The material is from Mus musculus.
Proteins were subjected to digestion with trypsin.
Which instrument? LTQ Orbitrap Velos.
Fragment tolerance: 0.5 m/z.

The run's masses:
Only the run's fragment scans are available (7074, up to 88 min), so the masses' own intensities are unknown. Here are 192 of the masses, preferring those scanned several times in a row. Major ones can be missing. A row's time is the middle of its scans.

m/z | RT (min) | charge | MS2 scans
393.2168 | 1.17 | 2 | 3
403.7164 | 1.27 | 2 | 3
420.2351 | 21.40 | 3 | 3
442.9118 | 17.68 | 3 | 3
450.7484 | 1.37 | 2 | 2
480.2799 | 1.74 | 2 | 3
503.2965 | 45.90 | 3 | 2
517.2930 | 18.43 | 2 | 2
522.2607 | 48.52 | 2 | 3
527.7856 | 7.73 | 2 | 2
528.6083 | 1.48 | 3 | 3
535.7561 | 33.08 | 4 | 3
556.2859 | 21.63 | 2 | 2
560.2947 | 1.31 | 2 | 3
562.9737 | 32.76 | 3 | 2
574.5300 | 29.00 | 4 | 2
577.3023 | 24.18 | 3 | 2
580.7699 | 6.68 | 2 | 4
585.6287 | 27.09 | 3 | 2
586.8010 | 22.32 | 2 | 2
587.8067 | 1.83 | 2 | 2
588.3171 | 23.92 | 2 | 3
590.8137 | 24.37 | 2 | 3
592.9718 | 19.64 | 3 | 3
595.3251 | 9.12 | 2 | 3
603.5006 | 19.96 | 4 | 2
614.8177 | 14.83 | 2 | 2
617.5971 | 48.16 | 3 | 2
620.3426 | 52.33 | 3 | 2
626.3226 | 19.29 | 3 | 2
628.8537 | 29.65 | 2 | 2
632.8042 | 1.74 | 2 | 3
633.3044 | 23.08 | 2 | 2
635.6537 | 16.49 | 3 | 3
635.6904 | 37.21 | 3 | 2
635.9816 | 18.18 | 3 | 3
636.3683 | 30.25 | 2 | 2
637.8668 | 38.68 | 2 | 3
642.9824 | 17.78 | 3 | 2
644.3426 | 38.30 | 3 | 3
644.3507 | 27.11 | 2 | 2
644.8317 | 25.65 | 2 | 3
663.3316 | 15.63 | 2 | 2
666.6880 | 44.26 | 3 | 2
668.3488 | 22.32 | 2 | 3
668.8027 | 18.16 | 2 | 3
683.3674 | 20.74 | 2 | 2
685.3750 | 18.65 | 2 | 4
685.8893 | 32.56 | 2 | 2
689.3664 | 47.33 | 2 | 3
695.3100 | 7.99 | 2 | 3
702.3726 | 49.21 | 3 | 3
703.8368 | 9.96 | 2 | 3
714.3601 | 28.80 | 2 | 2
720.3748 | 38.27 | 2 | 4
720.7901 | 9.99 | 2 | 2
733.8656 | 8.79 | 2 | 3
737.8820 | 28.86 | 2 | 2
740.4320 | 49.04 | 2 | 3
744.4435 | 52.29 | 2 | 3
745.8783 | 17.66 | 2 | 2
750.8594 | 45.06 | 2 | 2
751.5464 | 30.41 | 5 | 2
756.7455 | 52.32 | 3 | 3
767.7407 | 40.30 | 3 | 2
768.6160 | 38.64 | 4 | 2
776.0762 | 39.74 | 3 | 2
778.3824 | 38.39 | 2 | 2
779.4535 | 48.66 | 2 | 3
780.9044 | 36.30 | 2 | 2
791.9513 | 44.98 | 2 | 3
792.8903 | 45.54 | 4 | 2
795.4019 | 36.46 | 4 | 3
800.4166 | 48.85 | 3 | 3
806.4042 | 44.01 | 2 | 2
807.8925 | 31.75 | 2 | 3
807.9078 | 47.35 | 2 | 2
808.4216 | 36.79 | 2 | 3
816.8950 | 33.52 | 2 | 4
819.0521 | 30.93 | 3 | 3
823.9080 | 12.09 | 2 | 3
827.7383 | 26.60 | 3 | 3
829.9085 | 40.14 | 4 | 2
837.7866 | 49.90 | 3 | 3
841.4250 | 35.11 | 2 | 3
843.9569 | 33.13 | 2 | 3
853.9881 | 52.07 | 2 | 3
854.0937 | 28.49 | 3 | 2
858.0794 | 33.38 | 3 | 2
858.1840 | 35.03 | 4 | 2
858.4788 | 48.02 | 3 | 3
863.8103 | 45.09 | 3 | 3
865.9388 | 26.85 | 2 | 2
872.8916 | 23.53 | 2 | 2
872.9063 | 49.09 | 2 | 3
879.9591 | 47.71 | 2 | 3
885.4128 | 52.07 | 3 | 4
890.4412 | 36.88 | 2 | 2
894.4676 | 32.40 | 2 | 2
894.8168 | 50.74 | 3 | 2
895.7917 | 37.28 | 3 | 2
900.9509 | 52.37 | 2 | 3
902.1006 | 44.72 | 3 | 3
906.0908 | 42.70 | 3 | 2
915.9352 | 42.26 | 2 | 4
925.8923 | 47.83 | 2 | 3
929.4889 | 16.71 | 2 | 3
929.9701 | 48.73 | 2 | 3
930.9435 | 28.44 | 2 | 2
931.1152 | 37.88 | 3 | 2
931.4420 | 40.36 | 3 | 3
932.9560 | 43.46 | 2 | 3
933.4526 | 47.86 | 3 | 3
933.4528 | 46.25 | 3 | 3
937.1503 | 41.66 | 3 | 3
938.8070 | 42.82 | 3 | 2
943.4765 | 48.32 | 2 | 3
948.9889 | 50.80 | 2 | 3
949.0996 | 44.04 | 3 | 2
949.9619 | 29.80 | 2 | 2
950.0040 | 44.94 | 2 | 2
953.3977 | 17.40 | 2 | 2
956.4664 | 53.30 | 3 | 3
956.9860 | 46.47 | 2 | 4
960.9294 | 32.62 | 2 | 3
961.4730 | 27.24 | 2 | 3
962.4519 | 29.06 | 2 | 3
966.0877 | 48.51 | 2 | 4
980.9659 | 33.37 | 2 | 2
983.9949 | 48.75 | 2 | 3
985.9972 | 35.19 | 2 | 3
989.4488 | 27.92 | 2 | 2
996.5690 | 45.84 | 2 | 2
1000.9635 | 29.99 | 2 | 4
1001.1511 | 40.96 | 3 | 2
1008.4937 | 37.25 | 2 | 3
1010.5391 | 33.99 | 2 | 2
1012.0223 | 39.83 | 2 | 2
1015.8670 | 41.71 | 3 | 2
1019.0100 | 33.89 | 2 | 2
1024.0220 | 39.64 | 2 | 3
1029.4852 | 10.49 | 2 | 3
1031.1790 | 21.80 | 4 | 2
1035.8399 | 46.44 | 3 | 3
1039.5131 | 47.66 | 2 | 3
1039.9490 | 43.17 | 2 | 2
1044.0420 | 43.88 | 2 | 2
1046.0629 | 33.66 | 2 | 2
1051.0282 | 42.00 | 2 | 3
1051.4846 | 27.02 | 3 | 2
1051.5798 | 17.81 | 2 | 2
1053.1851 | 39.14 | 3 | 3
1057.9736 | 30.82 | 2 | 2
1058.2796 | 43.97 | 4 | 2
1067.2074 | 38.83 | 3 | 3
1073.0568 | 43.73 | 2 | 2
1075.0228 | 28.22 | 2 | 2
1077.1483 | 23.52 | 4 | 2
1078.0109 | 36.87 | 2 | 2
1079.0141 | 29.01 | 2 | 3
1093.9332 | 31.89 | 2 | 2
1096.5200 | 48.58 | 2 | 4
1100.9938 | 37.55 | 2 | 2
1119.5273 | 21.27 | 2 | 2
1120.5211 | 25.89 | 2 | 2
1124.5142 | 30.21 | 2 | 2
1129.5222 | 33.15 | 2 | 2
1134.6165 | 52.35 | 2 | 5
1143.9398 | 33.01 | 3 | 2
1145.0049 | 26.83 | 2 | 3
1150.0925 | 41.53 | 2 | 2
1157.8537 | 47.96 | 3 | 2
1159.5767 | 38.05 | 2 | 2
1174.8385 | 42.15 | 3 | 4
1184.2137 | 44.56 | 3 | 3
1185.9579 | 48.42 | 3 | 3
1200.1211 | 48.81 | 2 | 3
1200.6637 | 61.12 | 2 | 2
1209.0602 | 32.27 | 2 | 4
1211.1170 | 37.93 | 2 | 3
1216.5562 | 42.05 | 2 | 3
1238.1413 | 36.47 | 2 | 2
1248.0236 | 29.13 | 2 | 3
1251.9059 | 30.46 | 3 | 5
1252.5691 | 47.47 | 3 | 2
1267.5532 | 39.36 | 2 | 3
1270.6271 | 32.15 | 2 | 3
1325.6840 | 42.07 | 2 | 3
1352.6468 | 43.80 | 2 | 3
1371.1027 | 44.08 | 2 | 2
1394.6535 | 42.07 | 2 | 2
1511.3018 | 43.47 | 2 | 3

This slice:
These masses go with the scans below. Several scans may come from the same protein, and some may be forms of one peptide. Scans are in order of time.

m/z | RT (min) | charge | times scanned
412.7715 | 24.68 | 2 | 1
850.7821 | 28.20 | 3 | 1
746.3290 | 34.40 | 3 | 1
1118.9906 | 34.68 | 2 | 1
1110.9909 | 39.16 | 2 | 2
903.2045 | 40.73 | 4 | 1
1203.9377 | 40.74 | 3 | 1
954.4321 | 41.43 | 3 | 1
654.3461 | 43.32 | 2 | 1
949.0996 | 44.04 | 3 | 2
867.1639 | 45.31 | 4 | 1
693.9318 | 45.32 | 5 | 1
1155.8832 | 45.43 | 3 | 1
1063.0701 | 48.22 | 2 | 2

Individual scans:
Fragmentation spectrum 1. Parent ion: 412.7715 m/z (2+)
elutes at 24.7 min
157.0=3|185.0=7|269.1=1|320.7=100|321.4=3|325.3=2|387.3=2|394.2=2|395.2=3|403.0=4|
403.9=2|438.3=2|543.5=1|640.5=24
Assigned peaks: y3 = 387.3, y6 = 640.5, y6++ = 320.7, b2 = 185.0, b5 = 438.3
Top hit: ALPGVVLR
Confidence in the match: 90%
Lower-ranked matches: none close
From: Retinol-binding protein 3 (Rbp3, P49194)

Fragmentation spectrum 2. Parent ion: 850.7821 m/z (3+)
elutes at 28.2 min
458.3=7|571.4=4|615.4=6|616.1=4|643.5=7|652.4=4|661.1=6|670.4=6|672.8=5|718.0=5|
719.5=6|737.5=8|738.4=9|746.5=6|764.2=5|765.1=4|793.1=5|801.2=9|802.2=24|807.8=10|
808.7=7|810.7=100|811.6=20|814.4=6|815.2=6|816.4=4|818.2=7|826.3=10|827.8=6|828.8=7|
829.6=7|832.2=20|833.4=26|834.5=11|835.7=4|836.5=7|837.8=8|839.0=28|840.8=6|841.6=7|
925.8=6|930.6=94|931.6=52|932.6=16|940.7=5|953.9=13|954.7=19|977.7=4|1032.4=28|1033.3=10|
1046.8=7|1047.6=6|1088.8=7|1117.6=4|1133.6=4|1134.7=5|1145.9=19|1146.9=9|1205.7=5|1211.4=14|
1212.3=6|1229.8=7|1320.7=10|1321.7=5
Assigned peaks: y4 = 458.3, y5 = 571.4, y6 = 670.4, y7 = 833.4, y8 = 930.6, y11 = 1229.8, y17++ = 953.9, y19++ = 1032.4, y20++ = 1088.8, y21++ = 1145.9, y22++ = 1211.4, b6 = 643.5, b11 = 1205.7, b12 = 1320.7, b13++ = 718.0, b14++ = 746.5, b15++ = 810.7, b17++ = 940.7, b19++ = 1046.8, y7-NH3 = 816.4, y7 isotope = 834.5, y8 isotope = 931.6, b12 isotope = 1321.7
Top hit: KMNLGVGAYRDDNGKPYVLPSVR via the M+1 peak
Confidence in the match: 90%
Lower-ranked matches: none close
From: Aspartate aminotransferase, mitochondrial (Got2, P05202)

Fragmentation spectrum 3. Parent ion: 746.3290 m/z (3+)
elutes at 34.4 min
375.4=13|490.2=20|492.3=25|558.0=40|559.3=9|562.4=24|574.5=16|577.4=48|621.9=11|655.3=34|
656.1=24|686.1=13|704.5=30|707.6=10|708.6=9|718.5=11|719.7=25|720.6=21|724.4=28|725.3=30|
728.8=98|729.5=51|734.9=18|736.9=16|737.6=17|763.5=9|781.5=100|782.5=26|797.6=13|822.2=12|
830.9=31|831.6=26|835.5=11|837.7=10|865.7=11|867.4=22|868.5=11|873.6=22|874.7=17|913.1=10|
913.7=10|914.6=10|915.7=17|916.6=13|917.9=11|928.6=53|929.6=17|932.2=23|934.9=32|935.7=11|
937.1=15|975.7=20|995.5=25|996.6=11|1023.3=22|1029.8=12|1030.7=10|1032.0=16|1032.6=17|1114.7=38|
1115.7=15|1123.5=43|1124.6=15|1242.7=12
Assigned peaks: y3 = 375.4, y4 = 490.2, y5 = 577.4, y6 = 724.4, y7 = 781.5, y8 = 928.6, y9 = 1114.7, y9++ = 558.0, y10 = 1242.7, y10++ = 621.9, y11++ = 686.1, y14++ = 873.6, b4 = 492.3, b6 = 704.5, b7 = 867.4, b8 = 995.5, b9 = 1123.5, b9++ = 562.4, b10++ = 655.3, b11++ = 728.8, b13++ = 830.9, b15++ = 932.2, b16++ = 975.7, y7-H2O = 763.5, b17++ or y17-H2O++ = 1032.0, y7 isotope = 782.5, b7 isotope = 868.5, y8 isotope = 929.6, b8 isotope = 996.6, y9 isotope = 1115.7, b9 isotope = 1124.6
Top hit: RGDYPDYQQWM(+15.99)GFSDSIR
Confidence in the match: 99%
Lower-ranked matches: none close
From: Gamma-crystallin A (Cryga, P04345)

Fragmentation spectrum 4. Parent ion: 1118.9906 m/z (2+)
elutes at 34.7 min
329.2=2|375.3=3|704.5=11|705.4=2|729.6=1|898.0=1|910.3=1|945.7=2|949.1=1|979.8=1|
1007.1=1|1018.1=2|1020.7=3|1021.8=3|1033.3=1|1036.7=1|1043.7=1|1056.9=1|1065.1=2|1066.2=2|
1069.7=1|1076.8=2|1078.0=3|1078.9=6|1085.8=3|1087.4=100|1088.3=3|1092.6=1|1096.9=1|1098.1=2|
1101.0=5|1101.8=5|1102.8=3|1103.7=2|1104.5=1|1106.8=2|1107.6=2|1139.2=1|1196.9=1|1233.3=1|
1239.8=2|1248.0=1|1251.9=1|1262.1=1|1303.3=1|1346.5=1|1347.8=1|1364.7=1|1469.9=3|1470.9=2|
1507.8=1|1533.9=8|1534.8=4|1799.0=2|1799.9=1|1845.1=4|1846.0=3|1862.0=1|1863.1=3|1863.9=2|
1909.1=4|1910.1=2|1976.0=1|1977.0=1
Assigned peaks: y3 = 375.3, y12 = 1533.9, y15 = 1909.1, b6 = 704.5, b15 = 1863.1, b15-H2O = 1845.1, b6 isotope = 705.4, y12 isotope = 1534.8, b15 isotope = 1863.9, y15 isotope = 1910.1
Top hit: RGDYPDYQQWM(+15.99)GFSDSIR
Confidence in the match: 60%
Lower-ranked matches: none close
From: Gamma-crystallin A (Cryga, P04345), if the peptide is right

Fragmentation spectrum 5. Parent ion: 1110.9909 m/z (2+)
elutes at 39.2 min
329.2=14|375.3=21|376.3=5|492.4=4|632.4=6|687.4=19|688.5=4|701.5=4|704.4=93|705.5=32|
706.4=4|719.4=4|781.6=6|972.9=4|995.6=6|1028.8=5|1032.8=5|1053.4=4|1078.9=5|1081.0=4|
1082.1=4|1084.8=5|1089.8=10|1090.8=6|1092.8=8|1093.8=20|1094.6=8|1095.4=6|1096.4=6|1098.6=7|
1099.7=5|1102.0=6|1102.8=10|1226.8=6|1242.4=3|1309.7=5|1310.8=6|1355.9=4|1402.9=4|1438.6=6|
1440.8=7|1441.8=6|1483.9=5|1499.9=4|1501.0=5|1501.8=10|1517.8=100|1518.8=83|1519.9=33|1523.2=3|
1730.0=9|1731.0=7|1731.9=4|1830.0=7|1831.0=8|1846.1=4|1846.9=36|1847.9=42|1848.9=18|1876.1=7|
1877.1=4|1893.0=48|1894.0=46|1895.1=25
Against scan 3, the neutral mass is about 16.00 Da lighter. Recurring here: that scan's b4, b6, b8, y3 and y7. Shifted by that mass: scan 3's y9 to 1098.6, y10 to 1226.8.
Assigned peaks: y3 = 375.3, y7 = 781.6, y9 = 1098.6, y10 = 1226.8, y12 = 1517.8, y14 = 1730.0, y15 = 1893.0, b3 = 329.2, b4 = 492.4, b6 = 704.4, b8 = 995.6, b10 = 1309.7, b11 = 1440.8, b15 = 1846.9, y12-H2O = 1499.9, b6-NH3 = 687.4, b15-NH3 = 1830.0, y3 isotope = 376.3, b6-NH3 isotope = 688.5, b6 isotope = 705.5, y9 isotope = 1099.7, b11 isotope = 1441.8, y12 isotope = 1518.8, y14 isotope = 1731.0, b15-NH3 isotope = 1831.0, b15 isotope = 1847.9, y15 isotope = 1894.0
Top hit: RGDYPDYQQWMGFSDSIR
Confidence in the match: 99%
Lower-ranked matches: none close
From: Gamma-crystallin A (Cryga, P04345)

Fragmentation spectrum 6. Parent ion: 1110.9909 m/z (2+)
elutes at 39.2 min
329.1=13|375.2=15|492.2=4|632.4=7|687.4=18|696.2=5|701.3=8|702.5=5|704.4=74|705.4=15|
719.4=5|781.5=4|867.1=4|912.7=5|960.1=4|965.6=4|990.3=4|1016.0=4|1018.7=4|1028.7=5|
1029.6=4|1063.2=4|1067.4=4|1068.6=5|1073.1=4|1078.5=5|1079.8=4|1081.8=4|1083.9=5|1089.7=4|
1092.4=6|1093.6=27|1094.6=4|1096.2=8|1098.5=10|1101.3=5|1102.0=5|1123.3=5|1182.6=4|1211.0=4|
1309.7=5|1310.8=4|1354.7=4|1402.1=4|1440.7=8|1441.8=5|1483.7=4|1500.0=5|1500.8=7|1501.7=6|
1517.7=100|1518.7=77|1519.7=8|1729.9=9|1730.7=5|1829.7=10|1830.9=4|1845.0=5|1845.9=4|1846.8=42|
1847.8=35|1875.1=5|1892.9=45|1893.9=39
Same precursor as scan 5 and at about the same time. Shared peaks include that scan's b11, b15, y3, y7, y9, y12, y14 and y15.
Assigned peaks: y3 = 375.2, y7 = 781.5, y9 = 1098.5, y11 = 1354.7, y12 = 1517.7, y14 = 1729.9, y15 = 1892.9, b3 = 329.1, b4 = 492.2, b6 = 704.4, b10 = 1309.7, b11 = 1440.7, b15 = 1846.8, b6-NH3 = 687.4, b15-NH3 = 1829.7, precursor-H2O++ = 1102.0, b6 isotope = 705.4, b10 isotope = 1310.8, b11 isotope = 1441.8, y12 isotope = 1518.7, y14 isotope = 1730.7, b15 isotope = 1847.8, y15 isotope = 1893.9
Top hit: RGDYPDYQQWMGFSDSIR
Confidence in the match: 90%
Lower-ranked matches: none close
From: Gamma-crystallin A (Cryga, P04345)

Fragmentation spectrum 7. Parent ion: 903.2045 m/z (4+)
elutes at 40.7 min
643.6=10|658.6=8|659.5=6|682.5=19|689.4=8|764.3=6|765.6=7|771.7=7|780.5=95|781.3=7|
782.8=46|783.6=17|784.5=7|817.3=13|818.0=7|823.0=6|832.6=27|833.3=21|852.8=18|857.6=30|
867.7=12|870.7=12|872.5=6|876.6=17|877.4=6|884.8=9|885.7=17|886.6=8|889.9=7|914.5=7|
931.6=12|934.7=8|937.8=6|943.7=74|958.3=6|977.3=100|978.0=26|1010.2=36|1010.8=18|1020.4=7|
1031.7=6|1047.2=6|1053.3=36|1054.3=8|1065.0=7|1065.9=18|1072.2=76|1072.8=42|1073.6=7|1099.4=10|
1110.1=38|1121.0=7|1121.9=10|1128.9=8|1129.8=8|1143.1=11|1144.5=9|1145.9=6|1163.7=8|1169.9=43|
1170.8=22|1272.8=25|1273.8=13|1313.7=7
Assigned peaks: y6 = 658.6, y7 = 771.7, y8 = 934.7, y11++ = 643.6, y16++ = 958.3, y18++ = 1072.8, y20++ = 1169.9, y20+++ = 780.5, y22++ = 1313.7, y26+++ = 977.3, y27+++ = 1010.2, y28+++ = 1053.3, y29+++ = 1072.2, b7 = 682.5, b9 = 870.7, b12 = 1144.5, b13 = 1272.8, b8-H2O = 765.6, b13 isotope = 1273.8
Top hit: ALVIGEVTSGGC(+57.02)QPPQTYHVDDTHLYITIPTAR
Confidence in the match: 99%
Lower-ranked matches: none close
From: Retinol-binding protein 3 (Rbp3, P49194)

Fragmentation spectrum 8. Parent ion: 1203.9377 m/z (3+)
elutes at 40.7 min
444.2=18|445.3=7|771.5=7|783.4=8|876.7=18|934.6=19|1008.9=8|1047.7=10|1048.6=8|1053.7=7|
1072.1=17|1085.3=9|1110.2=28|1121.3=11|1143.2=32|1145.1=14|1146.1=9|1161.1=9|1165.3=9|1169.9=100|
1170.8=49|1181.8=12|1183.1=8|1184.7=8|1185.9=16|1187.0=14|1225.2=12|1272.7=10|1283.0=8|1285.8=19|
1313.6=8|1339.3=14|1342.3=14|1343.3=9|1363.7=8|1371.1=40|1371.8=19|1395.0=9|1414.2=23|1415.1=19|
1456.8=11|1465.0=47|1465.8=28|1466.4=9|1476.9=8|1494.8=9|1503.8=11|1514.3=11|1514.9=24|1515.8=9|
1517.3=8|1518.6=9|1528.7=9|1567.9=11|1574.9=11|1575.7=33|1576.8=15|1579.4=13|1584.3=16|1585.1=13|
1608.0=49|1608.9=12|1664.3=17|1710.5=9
The same neutral mass as scan 7, in a different charge state and at about the same time. Shared peaks include scan 7's b13, y7, y8, y20++, y22++ and y29+++.
Assigned peaks: y4 = 444.2, y7 = 771.5, y8 = 934.6, y9 = 1047.7, y10 = 1184.7, y11 = 1285.8, y15++ = 876.7, y17++ = 1008.9, y19++ = 1121.3, y20++ = 1169.9, y22++ = 1313.6, y23++ = 1342.3, y24++ = 1371.1, y25++ = 1414.2, y26++ = 1465.0, y27++ = 1514.3, y29+++ = 1072.1, b8 = 783.4, b13 = 1272.7, b27++ = 1476.9, b29-H2O++ = 1574.9, y9 isotope = 1048.6
Top hit: ALVIGEVTSGGC(+57.02)QPPQTYHVDDTHLYITIPTAR
Confidence in the match: 99%
Lower-ranked matches: none close
From: Retinol-binding protein 3 (Rbp3, P49194)

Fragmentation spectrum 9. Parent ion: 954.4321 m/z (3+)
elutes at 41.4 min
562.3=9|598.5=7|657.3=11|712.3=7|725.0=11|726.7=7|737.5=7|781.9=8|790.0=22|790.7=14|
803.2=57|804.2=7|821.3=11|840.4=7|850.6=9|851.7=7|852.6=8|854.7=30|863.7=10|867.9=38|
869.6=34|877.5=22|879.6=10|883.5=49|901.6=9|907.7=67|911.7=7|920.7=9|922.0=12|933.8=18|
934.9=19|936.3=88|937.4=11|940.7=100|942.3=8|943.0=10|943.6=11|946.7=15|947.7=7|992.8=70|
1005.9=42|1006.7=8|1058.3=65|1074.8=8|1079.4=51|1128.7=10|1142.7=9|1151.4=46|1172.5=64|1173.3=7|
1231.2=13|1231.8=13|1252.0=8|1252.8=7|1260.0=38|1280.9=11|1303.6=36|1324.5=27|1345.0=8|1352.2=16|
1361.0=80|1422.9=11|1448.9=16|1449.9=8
Assigned peaks: y4 = 598.5, y7 = 946.7, y11++ = 725.0, y12++ = 803.2, y15++ = 1005.9, y16++ = 1079.4, y17++ = 1172.5, y17+++ = 781.9, y18++ = 1252.0, y19++ = 1280.9, y20++ = 1324.5, y20+++ = 883.5, y7 isotope = 947.7
Top hit: VDSGC(+57.02)WM(+15.99)LYERPNYQGYQYFLR
Confidence in the match: 99%
Lower-ranked matches: none close
From: Gamma-crystallin A (Cryga, P04345)

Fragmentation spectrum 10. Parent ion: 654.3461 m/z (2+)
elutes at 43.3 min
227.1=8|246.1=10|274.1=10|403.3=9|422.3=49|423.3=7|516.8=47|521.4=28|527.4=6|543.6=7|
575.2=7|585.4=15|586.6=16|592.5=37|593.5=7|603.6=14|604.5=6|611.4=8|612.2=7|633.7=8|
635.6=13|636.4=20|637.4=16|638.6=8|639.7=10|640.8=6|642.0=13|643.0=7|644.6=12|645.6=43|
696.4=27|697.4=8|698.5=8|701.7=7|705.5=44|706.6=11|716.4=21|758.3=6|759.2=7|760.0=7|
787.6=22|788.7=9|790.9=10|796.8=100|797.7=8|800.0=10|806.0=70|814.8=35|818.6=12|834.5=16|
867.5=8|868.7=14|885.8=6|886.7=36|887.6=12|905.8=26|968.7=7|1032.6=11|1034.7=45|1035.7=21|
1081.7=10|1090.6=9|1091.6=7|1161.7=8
Assigned peaks: y4 = 516.8, y5 = 644.6, y7 = 818.6, y9 = 1034.7, b3 = 274.1, b11 = 1161.7, a7 = 636.4, b4 or y3 = 403.3, y8 or b9 = 905.8, precursor-H2O++ = 645.6, y9 isotope = 1035.7
Top hit: SEGESSSKLKQK
Confidence in the match: 95%
Lower-ranked matches: none close
From: Protein Hook homolog 1 (Hook1, Q8BIL5)

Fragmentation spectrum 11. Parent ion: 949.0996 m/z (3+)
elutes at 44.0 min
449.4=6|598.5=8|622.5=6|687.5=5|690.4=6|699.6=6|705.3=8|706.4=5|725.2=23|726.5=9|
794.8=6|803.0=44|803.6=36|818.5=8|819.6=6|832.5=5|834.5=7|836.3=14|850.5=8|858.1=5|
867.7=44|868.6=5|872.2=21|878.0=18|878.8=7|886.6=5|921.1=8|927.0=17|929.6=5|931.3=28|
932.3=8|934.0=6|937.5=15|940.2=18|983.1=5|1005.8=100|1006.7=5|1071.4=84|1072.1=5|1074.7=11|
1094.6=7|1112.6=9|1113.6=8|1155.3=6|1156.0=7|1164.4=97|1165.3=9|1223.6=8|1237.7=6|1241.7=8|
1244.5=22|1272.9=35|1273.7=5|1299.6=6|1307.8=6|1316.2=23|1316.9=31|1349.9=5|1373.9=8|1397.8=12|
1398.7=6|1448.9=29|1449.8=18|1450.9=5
Relative to scan 9, the neutral mass is about 16.00 Da lighter. Recurring here: that scan's y4, y11++, y12++ and y15++. Moved by the same mass, divided by the ion's charge: scan 9's y16++ to 1071.4, y17++ to 1164.4, y18++ to 1244.5, y19++ to 1272.9, y20++ to 1316.2.
Assigned peaks: y4 = 598.5, y5 = 726.5, y8 = 1074.7, y9 = 1237.7, y11 = 1448.9, y11++ = 725.2, y12++ = 803.0, y13++ = 867.7, y15++ = 1005.8, y16++ = 1071.4, y17++ = 1164.4, y18++ = 1244.5, y19++ = 1272.9, y20++ = 1316.2, y21++ = 1373.9, b6 = 705.3, b9 = 1112.6, b10 = 1241.7, b11 = 1397.8, b11++ = 699.6, b14++ = 886.6, y7-NH3 = 929.6, y14-H2O++ = 940.2, y17-H2O++ = 1155.3, b6-H2O = 687.5, b7-H2O = 818.5, b9-H2O = 1094.6, b10-H2O = 1223.6, b11-H2O++ = 690.4, b6 isotope = 706.4, b11 isotope = 1398.7, y11 isotope = 1449.8
Top hit: VDSGC(+57.02)WMLYERPNYQGYQYFLR
Confidence in the match: 99%
Lower-ranked matches: none close
From: Gamma-crystallin A (Cryga, P04345)

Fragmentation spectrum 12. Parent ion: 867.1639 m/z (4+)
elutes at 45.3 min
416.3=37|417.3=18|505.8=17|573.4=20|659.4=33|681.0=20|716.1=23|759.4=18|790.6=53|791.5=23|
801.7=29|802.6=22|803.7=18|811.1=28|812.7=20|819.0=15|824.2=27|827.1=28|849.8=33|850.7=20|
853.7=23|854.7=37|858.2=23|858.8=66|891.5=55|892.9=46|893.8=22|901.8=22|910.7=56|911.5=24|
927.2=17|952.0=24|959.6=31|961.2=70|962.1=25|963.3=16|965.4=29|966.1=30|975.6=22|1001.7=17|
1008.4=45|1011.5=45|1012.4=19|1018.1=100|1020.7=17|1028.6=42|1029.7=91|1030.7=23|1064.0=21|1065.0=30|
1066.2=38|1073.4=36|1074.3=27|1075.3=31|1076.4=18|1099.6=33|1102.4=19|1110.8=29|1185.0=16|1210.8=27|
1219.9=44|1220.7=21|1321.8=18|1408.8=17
Assigned peaks: y3 = 416.3, y5 = 659.4, y6 = 790.6, y7 = 891.5, y8 = 1028.6, y9 = 1099.6, y17++ = 910.7, y18++ = 961.2, y19++ = 1029.7, y20++ = 1073.4, y20+++ = 716.1, y25+++ = 927.2, b5 = 573.4, b11 = 1321.8, b12 = 1408.8, b14++ = 824.2, b20++ = 1075.3, b21++ = 1110.8, b23++ = 1219.9, b25+++ = 892.9, y18-H2O++ = 952.0, y19-H2O++ = 1020.7, b18-H2O++ = 966.1, b19-H2O++ = 1001.7, b20-H2O++ = 1066.2, b23-H2O++ = 1210.8, y13++ or y21+++ = 759.4, y6 isotope = 791.5
Top hit: YGSHKDLYILMSHTSGSAAEAFAHTMQDLQR
Confidence in the match: 99%
Lower-ranked matches: none close
From: Retinol-binding protein 3 (Rbp3, P49194)

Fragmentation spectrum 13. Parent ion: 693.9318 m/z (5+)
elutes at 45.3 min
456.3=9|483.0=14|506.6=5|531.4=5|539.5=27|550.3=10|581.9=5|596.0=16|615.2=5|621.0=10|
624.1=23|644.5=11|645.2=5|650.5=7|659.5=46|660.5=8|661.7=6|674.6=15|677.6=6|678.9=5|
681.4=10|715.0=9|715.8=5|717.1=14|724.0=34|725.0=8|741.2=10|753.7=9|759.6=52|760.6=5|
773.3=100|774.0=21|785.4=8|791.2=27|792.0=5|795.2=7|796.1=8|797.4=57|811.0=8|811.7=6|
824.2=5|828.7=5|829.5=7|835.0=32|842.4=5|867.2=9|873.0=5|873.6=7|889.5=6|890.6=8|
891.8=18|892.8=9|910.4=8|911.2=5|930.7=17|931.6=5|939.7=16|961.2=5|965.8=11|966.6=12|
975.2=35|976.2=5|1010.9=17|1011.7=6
Assigned peaks: y4 = 531.4, y9++ = 550.3, y10++ = 624.1, y12++ = 724.0, y16++ = 867.2, y17++ = 910.4, y22+++ = 797.4, y23+++ = 835.0, b8++ = 483.0, b9++ = 539.5, b10++ = 596.0, b17++ = 939.7, b18++ = 975.2, b19++ = 1010.9, y5 or y11++ = 659.5, y21+++ or y13++ = 759.6
Top hit: YGSHKDLYILMSHTSGSAAEAFAHTMQDLQR
Confidence in the match: 99%
Lower-ranked matches: none close
From: Retinol-binding protein 3 (Rbp3, P49194)

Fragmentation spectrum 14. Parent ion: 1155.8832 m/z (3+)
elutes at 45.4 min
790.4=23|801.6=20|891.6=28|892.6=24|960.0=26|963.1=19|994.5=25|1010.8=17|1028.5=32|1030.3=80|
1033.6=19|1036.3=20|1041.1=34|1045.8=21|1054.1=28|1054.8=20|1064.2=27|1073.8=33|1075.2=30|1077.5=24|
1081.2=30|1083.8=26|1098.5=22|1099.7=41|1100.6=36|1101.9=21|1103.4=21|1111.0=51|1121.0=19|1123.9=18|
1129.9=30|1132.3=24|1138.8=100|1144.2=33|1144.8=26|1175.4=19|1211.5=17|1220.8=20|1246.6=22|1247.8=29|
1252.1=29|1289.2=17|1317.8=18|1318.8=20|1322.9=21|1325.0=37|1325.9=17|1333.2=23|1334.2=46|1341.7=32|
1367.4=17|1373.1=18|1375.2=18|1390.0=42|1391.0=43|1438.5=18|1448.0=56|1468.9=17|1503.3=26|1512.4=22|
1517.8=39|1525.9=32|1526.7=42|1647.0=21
Same neutral mass as scan 12, at another charge and at about the same time. Recurring here: that scan's b20++, y6, y7, y8 and y9.
Assigned peaks: y6 = 790.4, y7 = 891.6, y8 = 1028.5, y9 = 1099.7, y10 = 1246.6, y11 = 1317.8, y13 = 1517.8, y21++ = 1138.8, y24++ = 1333.2, y25++ = 1390.0, b7 = 801.6, b9 = 1077.5, b14 = 1647.0, b19++ = 1010.8, b20++ = 1075.2, b28++ = 1525.9, y30+++ or b21-H2O++ = 1101.9, y9 isotope = 1100.6
Top hit: YGSHKDLYILMSHTSGSAAEAFAHTMQDLQR
Confidence in the match: 90%
Lower-ranked matches: none close
From: Retinol-binding protein 3 (Rbp3, P49194)

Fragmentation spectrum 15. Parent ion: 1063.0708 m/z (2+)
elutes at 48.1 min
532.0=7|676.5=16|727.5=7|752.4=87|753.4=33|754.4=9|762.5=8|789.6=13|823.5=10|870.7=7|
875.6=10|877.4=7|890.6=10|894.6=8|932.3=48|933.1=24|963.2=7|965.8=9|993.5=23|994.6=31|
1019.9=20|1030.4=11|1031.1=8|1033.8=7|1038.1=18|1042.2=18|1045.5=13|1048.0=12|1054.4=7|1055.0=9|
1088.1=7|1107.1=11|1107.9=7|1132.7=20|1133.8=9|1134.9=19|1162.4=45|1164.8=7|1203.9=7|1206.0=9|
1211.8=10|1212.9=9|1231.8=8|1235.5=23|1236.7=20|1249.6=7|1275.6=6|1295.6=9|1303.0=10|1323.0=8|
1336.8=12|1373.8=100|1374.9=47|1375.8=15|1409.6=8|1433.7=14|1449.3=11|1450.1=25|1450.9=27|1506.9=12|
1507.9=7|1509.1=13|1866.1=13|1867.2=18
Assigned peaks: y6 = 676.5, y7 = 789.6, y8 = 890.6, y9 = 1019.9, y10 = 1132.7, y11 = 1231.8, y12 = 1303.0, y13 = 1373.8, y17++ = 932.3, b6 = 752.4, b7 = 823.5, b8 = 894.6, b9 = 993.5, b11 = 1235.5, b12 = 1336.8, b14 = 1506.9, b17 = 1866.1, b8-NH3 = 877.4, precursor-H2O++ = 1054.4, b6 isotope = 753.4, y10 isotope = 1133.8, b11 isotope = 1236.7, y13 isotope = 1374.9, b14 isotope = 1507.9, b17 isotope = 1867.2
Top hit: FDRFADAAVLETLGPYVLK
Confidence in the match: 99%
Lower-ranked matches: none close
From: Retinol-binding protein 3 (Rbp3, P49194)

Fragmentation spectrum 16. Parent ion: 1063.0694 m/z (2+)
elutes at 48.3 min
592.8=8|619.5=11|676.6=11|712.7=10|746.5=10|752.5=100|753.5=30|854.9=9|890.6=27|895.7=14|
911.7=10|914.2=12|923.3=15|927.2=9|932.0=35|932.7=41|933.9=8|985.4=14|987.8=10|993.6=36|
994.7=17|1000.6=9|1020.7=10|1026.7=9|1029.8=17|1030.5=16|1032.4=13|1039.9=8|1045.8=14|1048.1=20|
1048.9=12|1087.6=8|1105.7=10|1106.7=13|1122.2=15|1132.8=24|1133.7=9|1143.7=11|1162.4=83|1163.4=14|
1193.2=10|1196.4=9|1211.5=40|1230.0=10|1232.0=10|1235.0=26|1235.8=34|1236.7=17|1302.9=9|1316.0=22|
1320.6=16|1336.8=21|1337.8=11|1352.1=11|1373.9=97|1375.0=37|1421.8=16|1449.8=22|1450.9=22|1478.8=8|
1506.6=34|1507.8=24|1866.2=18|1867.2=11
Same precursor as scan 15 and at about the same time. Recurring here: that scan's b12, b17, y6, y8, y10, y12, y13 and y17++.
Assigned peaks: y5 = 619.5, y6 = 676.6, y8 = 890.6, y10 = 1132.8, y12 = 1302.9, y13 = 1373.9, y17++ = 932.0, b6 = 752.5, b9 = 993.6, b10 = 1106.7, b11 = 1235.8, b12 = 1336.8, b13 = 1449.8, b17 = 1866.2, a13 = 1421.8, a14 = 1478.8, b6 isotope = 753.5, b9 isotope = 994.7, y10 isotope = 1133.7, b11 isotope = 1236.7, b12 isotope = 1337.8, y13 isotope = 1375.0, b13 isotope = 1450.9, b17 isotope = 1867.2
Top hit: FDRFADAAVLETLGPYVLK
Confidence in the match: 99%
Lower-ranked matches: none close
From: Retinol-binding protein 3 (Rbp3, P49194)

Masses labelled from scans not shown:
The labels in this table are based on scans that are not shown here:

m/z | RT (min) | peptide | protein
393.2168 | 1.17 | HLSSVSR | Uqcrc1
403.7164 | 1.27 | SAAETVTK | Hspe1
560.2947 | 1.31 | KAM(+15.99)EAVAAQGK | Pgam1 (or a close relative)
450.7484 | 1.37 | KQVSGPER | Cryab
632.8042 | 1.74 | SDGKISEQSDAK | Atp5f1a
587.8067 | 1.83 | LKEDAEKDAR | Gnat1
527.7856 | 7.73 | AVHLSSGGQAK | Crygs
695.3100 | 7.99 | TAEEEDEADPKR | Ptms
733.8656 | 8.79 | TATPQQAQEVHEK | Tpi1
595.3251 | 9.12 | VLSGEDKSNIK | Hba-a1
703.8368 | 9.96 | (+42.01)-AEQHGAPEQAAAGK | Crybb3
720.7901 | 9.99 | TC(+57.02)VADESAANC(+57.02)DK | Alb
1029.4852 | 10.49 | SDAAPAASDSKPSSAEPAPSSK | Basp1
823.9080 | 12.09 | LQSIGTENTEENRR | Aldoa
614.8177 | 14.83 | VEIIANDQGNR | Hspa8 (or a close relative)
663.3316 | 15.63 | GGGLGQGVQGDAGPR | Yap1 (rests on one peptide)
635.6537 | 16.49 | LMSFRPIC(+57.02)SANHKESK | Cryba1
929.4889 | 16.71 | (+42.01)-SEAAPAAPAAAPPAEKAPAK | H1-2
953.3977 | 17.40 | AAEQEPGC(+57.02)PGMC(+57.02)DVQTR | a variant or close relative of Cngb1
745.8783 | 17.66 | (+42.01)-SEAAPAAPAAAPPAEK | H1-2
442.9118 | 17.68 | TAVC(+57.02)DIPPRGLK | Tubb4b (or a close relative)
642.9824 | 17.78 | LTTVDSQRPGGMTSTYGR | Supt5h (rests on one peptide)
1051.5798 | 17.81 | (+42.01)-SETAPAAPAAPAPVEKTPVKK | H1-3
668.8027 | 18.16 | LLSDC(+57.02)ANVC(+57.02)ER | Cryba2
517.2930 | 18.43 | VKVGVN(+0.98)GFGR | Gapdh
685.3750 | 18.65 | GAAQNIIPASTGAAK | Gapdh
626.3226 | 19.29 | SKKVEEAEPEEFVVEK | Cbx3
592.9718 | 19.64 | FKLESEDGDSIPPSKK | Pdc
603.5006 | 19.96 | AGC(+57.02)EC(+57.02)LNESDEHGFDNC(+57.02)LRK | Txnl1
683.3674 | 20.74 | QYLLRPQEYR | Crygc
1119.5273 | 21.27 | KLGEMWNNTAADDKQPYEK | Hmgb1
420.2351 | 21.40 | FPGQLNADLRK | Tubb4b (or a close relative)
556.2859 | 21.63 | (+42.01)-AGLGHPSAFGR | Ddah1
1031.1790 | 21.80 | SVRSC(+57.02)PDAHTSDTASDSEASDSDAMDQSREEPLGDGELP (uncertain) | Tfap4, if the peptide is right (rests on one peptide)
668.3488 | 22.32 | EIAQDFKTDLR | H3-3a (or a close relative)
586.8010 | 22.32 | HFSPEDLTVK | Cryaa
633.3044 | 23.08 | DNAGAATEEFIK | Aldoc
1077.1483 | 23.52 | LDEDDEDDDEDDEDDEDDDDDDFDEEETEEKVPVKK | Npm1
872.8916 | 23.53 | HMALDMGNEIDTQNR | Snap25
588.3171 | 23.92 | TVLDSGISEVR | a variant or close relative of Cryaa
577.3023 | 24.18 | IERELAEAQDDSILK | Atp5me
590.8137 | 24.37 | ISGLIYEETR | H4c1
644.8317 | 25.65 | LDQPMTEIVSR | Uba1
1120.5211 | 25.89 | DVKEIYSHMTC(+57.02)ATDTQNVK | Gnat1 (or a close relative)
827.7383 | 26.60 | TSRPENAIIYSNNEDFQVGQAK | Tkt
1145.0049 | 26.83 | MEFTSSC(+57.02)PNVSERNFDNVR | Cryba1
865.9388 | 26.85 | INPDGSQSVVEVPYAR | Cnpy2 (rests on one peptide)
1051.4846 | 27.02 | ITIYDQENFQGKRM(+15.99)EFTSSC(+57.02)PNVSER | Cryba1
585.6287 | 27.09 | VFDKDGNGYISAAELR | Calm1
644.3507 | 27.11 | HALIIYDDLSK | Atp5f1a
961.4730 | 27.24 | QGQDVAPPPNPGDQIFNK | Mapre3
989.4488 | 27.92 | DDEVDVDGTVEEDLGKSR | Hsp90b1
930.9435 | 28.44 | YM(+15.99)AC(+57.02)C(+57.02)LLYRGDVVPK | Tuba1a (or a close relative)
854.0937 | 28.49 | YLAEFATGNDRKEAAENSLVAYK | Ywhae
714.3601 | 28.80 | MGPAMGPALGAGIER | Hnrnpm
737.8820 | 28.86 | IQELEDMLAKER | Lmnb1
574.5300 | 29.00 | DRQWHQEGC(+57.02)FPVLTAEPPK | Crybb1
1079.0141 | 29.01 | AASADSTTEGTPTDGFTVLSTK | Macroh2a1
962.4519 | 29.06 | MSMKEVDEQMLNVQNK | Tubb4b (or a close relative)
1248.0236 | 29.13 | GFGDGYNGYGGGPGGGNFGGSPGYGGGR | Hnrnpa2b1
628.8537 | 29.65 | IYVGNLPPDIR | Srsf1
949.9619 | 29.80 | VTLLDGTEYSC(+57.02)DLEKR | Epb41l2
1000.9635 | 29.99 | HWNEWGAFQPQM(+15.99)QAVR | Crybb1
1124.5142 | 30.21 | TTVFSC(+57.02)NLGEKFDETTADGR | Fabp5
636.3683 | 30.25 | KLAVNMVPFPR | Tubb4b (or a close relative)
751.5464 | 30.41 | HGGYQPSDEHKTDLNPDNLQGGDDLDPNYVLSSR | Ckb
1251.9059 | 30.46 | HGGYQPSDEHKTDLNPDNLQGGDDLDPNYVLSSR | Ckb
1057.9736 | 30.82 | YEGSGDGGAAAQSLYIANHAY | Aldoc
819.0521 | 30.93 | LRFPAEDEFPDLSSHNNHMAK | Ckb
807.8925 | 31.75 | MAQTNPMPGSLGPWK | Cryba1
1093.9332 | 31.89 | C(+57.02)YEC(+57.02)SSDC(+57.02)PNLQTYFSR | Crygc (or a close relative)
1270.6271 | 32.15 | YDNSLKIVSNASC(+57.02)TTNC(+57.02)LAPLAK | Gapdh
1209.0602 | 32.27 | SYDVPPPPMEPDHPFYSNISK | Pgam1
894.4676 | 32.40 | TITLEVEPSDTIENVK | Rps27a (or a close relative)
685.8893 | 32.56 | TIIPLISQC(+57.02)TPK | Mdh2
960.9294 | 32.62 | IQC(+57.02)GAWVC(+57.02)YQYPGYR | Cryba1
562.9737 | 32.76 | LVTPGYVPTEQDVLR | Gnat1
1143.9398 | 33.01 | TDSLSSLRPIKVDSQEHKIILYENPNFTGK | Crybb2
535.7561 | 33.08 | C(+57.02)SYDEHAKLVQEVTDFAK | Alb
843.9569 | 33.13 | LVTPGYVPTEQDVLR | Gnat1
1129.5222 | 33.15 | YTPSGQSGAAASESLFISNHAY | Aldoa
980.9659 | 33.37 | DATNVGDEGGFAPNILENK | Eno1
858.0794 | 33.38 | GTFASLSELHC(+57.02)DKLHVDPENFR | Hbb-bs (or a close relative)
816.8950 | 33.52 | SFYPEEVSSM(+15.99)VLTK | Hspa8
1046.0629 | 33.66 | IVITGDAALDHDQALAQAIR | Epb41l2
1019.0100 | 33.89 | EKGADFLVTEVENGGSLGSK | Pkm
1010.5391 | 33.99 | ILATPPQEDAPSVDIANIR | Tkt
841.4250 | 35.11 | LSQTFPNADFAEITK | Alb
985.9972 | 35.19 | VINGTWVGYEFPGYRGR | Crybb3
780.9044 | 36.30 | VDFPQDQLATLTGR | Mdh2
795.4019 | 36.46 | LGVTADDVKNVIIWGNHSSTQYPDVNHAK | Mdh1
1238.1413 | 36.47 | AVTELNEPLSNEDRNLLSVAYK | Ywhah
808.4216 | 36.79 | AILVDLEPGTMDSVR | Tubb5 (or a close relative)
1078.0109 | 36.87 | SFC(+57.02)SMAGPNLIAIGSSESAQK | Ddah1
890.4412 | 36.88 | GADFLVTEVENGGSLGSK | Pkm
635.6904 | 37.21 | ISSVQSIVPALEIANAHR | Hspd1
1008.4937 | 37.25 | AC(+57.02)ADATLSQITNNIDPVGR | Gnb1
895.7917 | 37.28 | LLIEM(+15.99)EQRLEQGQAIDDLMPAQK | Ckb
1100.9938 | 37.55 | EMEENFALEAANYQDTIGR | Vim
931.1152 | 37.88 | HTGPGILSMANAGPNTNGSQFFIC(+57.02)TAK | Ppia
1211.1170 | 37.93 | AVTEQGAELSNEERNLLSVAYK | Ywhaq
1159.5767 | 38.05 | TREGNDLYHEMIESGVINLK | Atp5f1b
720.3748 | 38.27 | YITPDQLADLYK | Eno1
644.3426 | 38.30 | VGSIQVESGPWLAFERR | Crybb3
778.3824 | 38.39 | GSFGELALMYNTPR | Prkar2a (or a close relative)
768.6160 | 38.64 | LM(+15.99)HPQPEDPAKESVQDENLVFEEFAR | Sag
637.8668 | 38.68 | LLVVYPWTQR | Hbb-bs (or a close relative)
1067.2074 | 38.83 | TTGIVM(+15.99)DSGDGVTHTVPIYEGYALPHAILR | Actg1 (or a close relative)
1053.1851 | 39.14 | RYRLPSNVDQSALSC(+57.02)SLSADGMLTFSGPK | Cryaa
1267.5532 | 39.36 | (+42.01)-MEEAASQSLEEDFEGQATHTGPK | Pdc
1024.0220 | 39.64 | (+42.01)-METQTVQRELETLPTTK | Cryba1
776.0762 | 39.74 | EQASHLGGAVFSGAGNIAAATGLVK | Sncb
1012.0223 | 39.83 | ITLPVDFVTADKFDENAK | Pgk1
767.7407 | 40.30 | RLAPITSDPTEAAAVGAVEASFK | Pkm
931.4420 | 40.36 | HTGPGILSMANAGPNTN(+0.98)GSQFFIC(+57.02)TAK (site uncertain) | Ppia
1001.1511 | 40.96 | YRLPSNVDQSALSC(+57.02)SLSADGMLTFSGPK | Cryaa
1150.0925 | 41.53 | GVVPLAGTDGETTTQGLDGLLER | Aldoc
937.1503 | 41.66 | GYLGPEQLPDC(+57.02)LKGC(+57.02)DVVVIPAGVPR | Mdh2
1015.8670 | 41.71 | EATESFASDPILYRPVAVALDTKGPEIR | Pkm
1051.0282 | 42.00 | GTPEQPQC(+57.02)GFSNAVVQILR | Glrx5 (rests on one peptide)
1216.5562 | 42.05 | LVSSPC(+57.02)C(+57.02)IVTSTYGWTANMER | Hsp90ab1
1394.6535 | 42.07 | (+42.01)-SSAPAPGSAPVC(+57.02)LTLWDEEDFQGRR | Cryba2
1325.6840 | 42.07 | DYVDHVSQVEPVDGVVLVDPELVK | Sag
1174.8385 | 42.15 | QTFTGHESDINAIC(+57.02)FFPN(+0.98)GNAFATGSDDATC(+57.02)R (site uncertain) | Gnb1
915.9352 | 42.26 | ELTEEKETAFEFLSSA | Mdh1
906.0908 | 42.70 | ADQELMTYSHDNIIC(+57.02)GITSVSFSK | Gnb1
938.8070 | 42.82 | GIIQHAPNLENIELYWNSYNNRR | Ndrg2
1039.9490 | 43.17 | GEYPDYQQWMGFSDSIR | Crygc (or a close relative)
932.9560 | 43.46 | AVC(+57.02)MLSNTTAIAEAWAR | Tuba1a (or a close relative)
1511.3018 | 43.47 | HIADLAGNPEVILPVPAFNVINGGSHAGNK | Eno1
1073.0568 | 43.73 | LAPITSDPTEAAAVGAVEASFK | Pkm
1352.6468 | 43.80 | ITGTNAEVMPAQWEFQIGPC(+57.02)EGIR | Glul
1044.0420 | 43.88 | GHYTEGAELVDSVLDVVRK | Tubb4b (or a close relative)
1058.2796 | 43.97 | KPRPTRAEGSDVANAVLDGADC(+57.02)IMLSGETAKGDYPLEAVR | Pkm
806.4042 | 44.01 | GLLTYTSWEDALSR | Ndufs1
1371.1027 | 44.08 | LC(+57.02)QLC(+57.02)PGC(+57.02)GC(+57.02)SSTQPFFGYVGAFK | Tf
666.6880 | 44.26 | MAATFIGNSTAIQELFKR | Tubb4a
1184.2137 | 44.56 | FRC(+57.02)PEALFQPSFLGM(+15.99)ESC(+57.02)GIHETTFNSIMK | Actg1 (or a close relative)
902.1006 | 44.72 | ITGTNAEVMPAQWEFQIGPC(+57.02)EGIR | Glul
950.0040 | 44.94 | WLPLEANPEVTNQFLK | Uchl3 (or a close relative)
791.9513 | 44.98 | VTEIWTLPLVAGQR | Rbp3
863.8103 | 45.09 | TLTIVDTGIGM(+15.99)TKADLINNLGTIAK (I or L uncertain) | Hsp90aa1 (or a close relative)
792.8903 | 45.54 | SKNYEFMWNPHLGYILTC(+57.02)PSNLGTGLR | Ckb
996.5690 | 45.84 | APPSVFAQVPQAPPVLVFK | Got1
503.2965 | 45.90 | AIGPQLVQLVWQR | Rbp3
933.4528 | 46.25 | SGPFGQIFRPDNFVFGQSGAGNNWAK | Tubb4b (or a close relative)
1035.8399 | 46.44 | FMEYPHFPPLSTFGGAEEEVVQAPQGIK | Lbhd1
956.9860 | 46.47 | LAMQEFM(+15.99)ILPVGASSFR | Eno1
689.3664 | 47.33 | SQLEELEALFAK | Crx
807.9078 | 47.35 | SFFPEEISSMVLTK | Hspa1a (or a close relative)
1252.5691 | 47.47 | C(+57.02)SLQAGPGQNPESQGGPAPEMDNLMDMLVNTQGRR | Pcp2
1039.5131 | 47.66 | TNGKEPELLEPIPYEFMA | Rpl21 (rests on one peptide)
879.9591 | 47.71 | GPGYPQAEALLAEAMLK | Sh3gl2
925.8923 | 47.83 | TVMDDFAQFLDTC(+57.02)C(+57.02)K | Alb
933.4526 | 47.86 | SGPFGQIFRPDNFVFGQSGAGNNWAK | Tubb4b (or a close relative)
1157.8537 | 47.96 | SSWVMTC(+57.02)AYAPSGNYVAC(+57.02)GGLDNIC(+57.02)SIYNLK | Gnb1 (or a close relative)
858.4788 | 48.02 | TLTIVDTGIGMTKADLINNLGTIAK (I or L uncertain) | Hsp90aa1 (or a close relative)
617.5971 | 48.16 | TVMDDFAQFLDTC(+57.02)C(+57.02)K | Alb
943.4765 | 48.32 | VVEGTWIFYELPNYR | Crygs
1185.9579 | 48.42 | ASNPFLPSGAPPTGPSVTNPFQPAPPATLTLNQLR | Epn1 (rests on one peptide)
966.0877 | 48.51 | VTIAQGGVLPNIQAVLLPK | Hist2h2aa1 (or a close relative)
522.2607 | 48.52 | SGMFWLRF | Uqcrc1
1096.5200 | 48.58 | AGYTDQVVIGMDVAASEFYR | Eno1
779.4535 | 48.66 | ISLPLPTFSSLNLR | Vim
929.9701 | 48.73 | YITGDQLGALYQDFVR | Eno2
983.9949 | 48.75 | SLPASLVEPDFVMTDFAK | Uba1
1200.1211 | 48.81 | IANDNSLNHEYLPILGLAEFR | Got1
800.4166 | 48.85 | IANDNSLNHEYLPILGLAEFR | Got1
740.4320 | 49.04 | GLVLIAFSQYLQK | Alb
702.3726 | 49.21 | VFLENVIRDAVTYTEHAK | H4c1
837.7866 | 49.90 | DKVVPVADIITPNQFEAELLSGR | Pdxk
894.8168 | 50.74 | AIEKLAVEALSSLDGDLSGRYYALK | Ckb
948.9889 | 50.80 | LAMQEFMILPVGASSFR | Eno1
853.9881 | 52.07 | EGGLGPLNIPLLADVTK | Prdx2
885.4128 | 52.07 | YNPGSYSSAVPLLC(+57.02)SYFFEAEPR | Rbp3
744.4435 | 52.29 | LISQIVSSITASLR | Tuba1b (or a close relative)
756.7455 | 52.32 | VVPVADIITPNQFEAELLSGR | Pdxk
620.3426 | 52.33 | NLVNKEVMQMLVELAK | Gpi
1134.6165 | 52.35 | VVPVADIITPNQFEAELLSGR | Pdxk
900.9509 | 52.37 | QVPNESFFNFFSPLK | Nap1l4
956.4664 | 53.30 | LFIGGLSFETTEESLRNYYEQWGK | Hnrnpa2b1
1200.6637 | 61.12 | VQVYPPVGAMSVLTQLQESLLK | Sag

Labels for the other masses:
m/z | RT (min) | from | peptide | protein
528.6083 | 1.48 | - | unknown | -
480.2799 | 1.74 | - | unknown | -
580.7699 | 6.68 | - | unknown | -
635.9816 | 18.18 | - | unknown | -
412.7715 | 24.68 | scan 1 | ALPGVVLR | Rbp3
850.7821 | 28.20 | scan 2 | KMNLGVGAYRDDNGKPYVLPSVR via the M+1 peak | Got2
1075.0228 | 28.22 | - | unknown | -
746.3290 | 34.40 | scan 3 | RGDYPDYQQWM(+15.99)GFSDSIR | Cryga
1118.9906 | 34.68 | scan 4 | RGDYPDYQQWM(+15.99)GFSDSIR (uncertain) | Cryga, if the peptide is right
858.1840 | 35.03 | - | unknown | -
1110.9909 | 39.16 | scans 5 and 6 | RGDYPDYQQWMGFSDSIR | Cryga
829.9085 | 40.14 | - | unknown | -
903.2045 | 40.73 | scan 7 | ALVIGEVTSGGC(+57.02)QPPQTYHVDDTHLYITIPTAR | Rbp3
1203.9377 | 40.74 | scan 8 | ALVIGEVTSGGC(+57.02)QPPQTYHVDDTHLYITIPTAR | Rbp3
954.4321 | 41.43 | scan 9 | VDSGC(+57.02)WM(+15.99)LYERPNYQGYQYFLR | Cryga
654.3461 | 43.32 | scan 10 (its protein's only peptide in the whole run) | SEGESSSKLKQK | Hook1 (rests on one peptide)
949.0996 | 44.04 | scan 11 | VDSGC(+57.02)WMLYERPNYQGYQYFLR | Cryga
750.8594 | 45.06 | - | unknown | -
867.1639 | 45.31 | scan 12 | YGSHKDLYILMSHTSGSAAEAFAHTMQDLQR | Rbp3
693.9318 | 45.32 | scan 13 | YGSHKDLYILMSHTSGSAAEAFAHTMQDLQR | Rbp3
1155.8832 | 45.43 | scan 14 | YGSHKDLYILMSHTSGSAAEAFAHTMQDLQR | Rbp3
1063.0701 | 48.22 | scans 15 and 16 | FDRFADAAVLETLGPYVLK | Rbp3
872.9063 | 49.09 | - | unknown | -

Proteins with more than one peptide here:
- Scans 1, 7, 8, 12, 13, 14, 15 and 16: 4 peptides of Retinol-binding protein 3 (Rbp3, P49194). These scans cover residues 325-332, 442-460, 832-862 and 1162-1194 of its 1234 residues.
- Scans 3, 5, 6, 9 and 11: 2 peptides of Gamma-crystallin A (Cryga, P04345). These scans cover residues 38-77 of its 174 residues. Scan 4 may belong here too.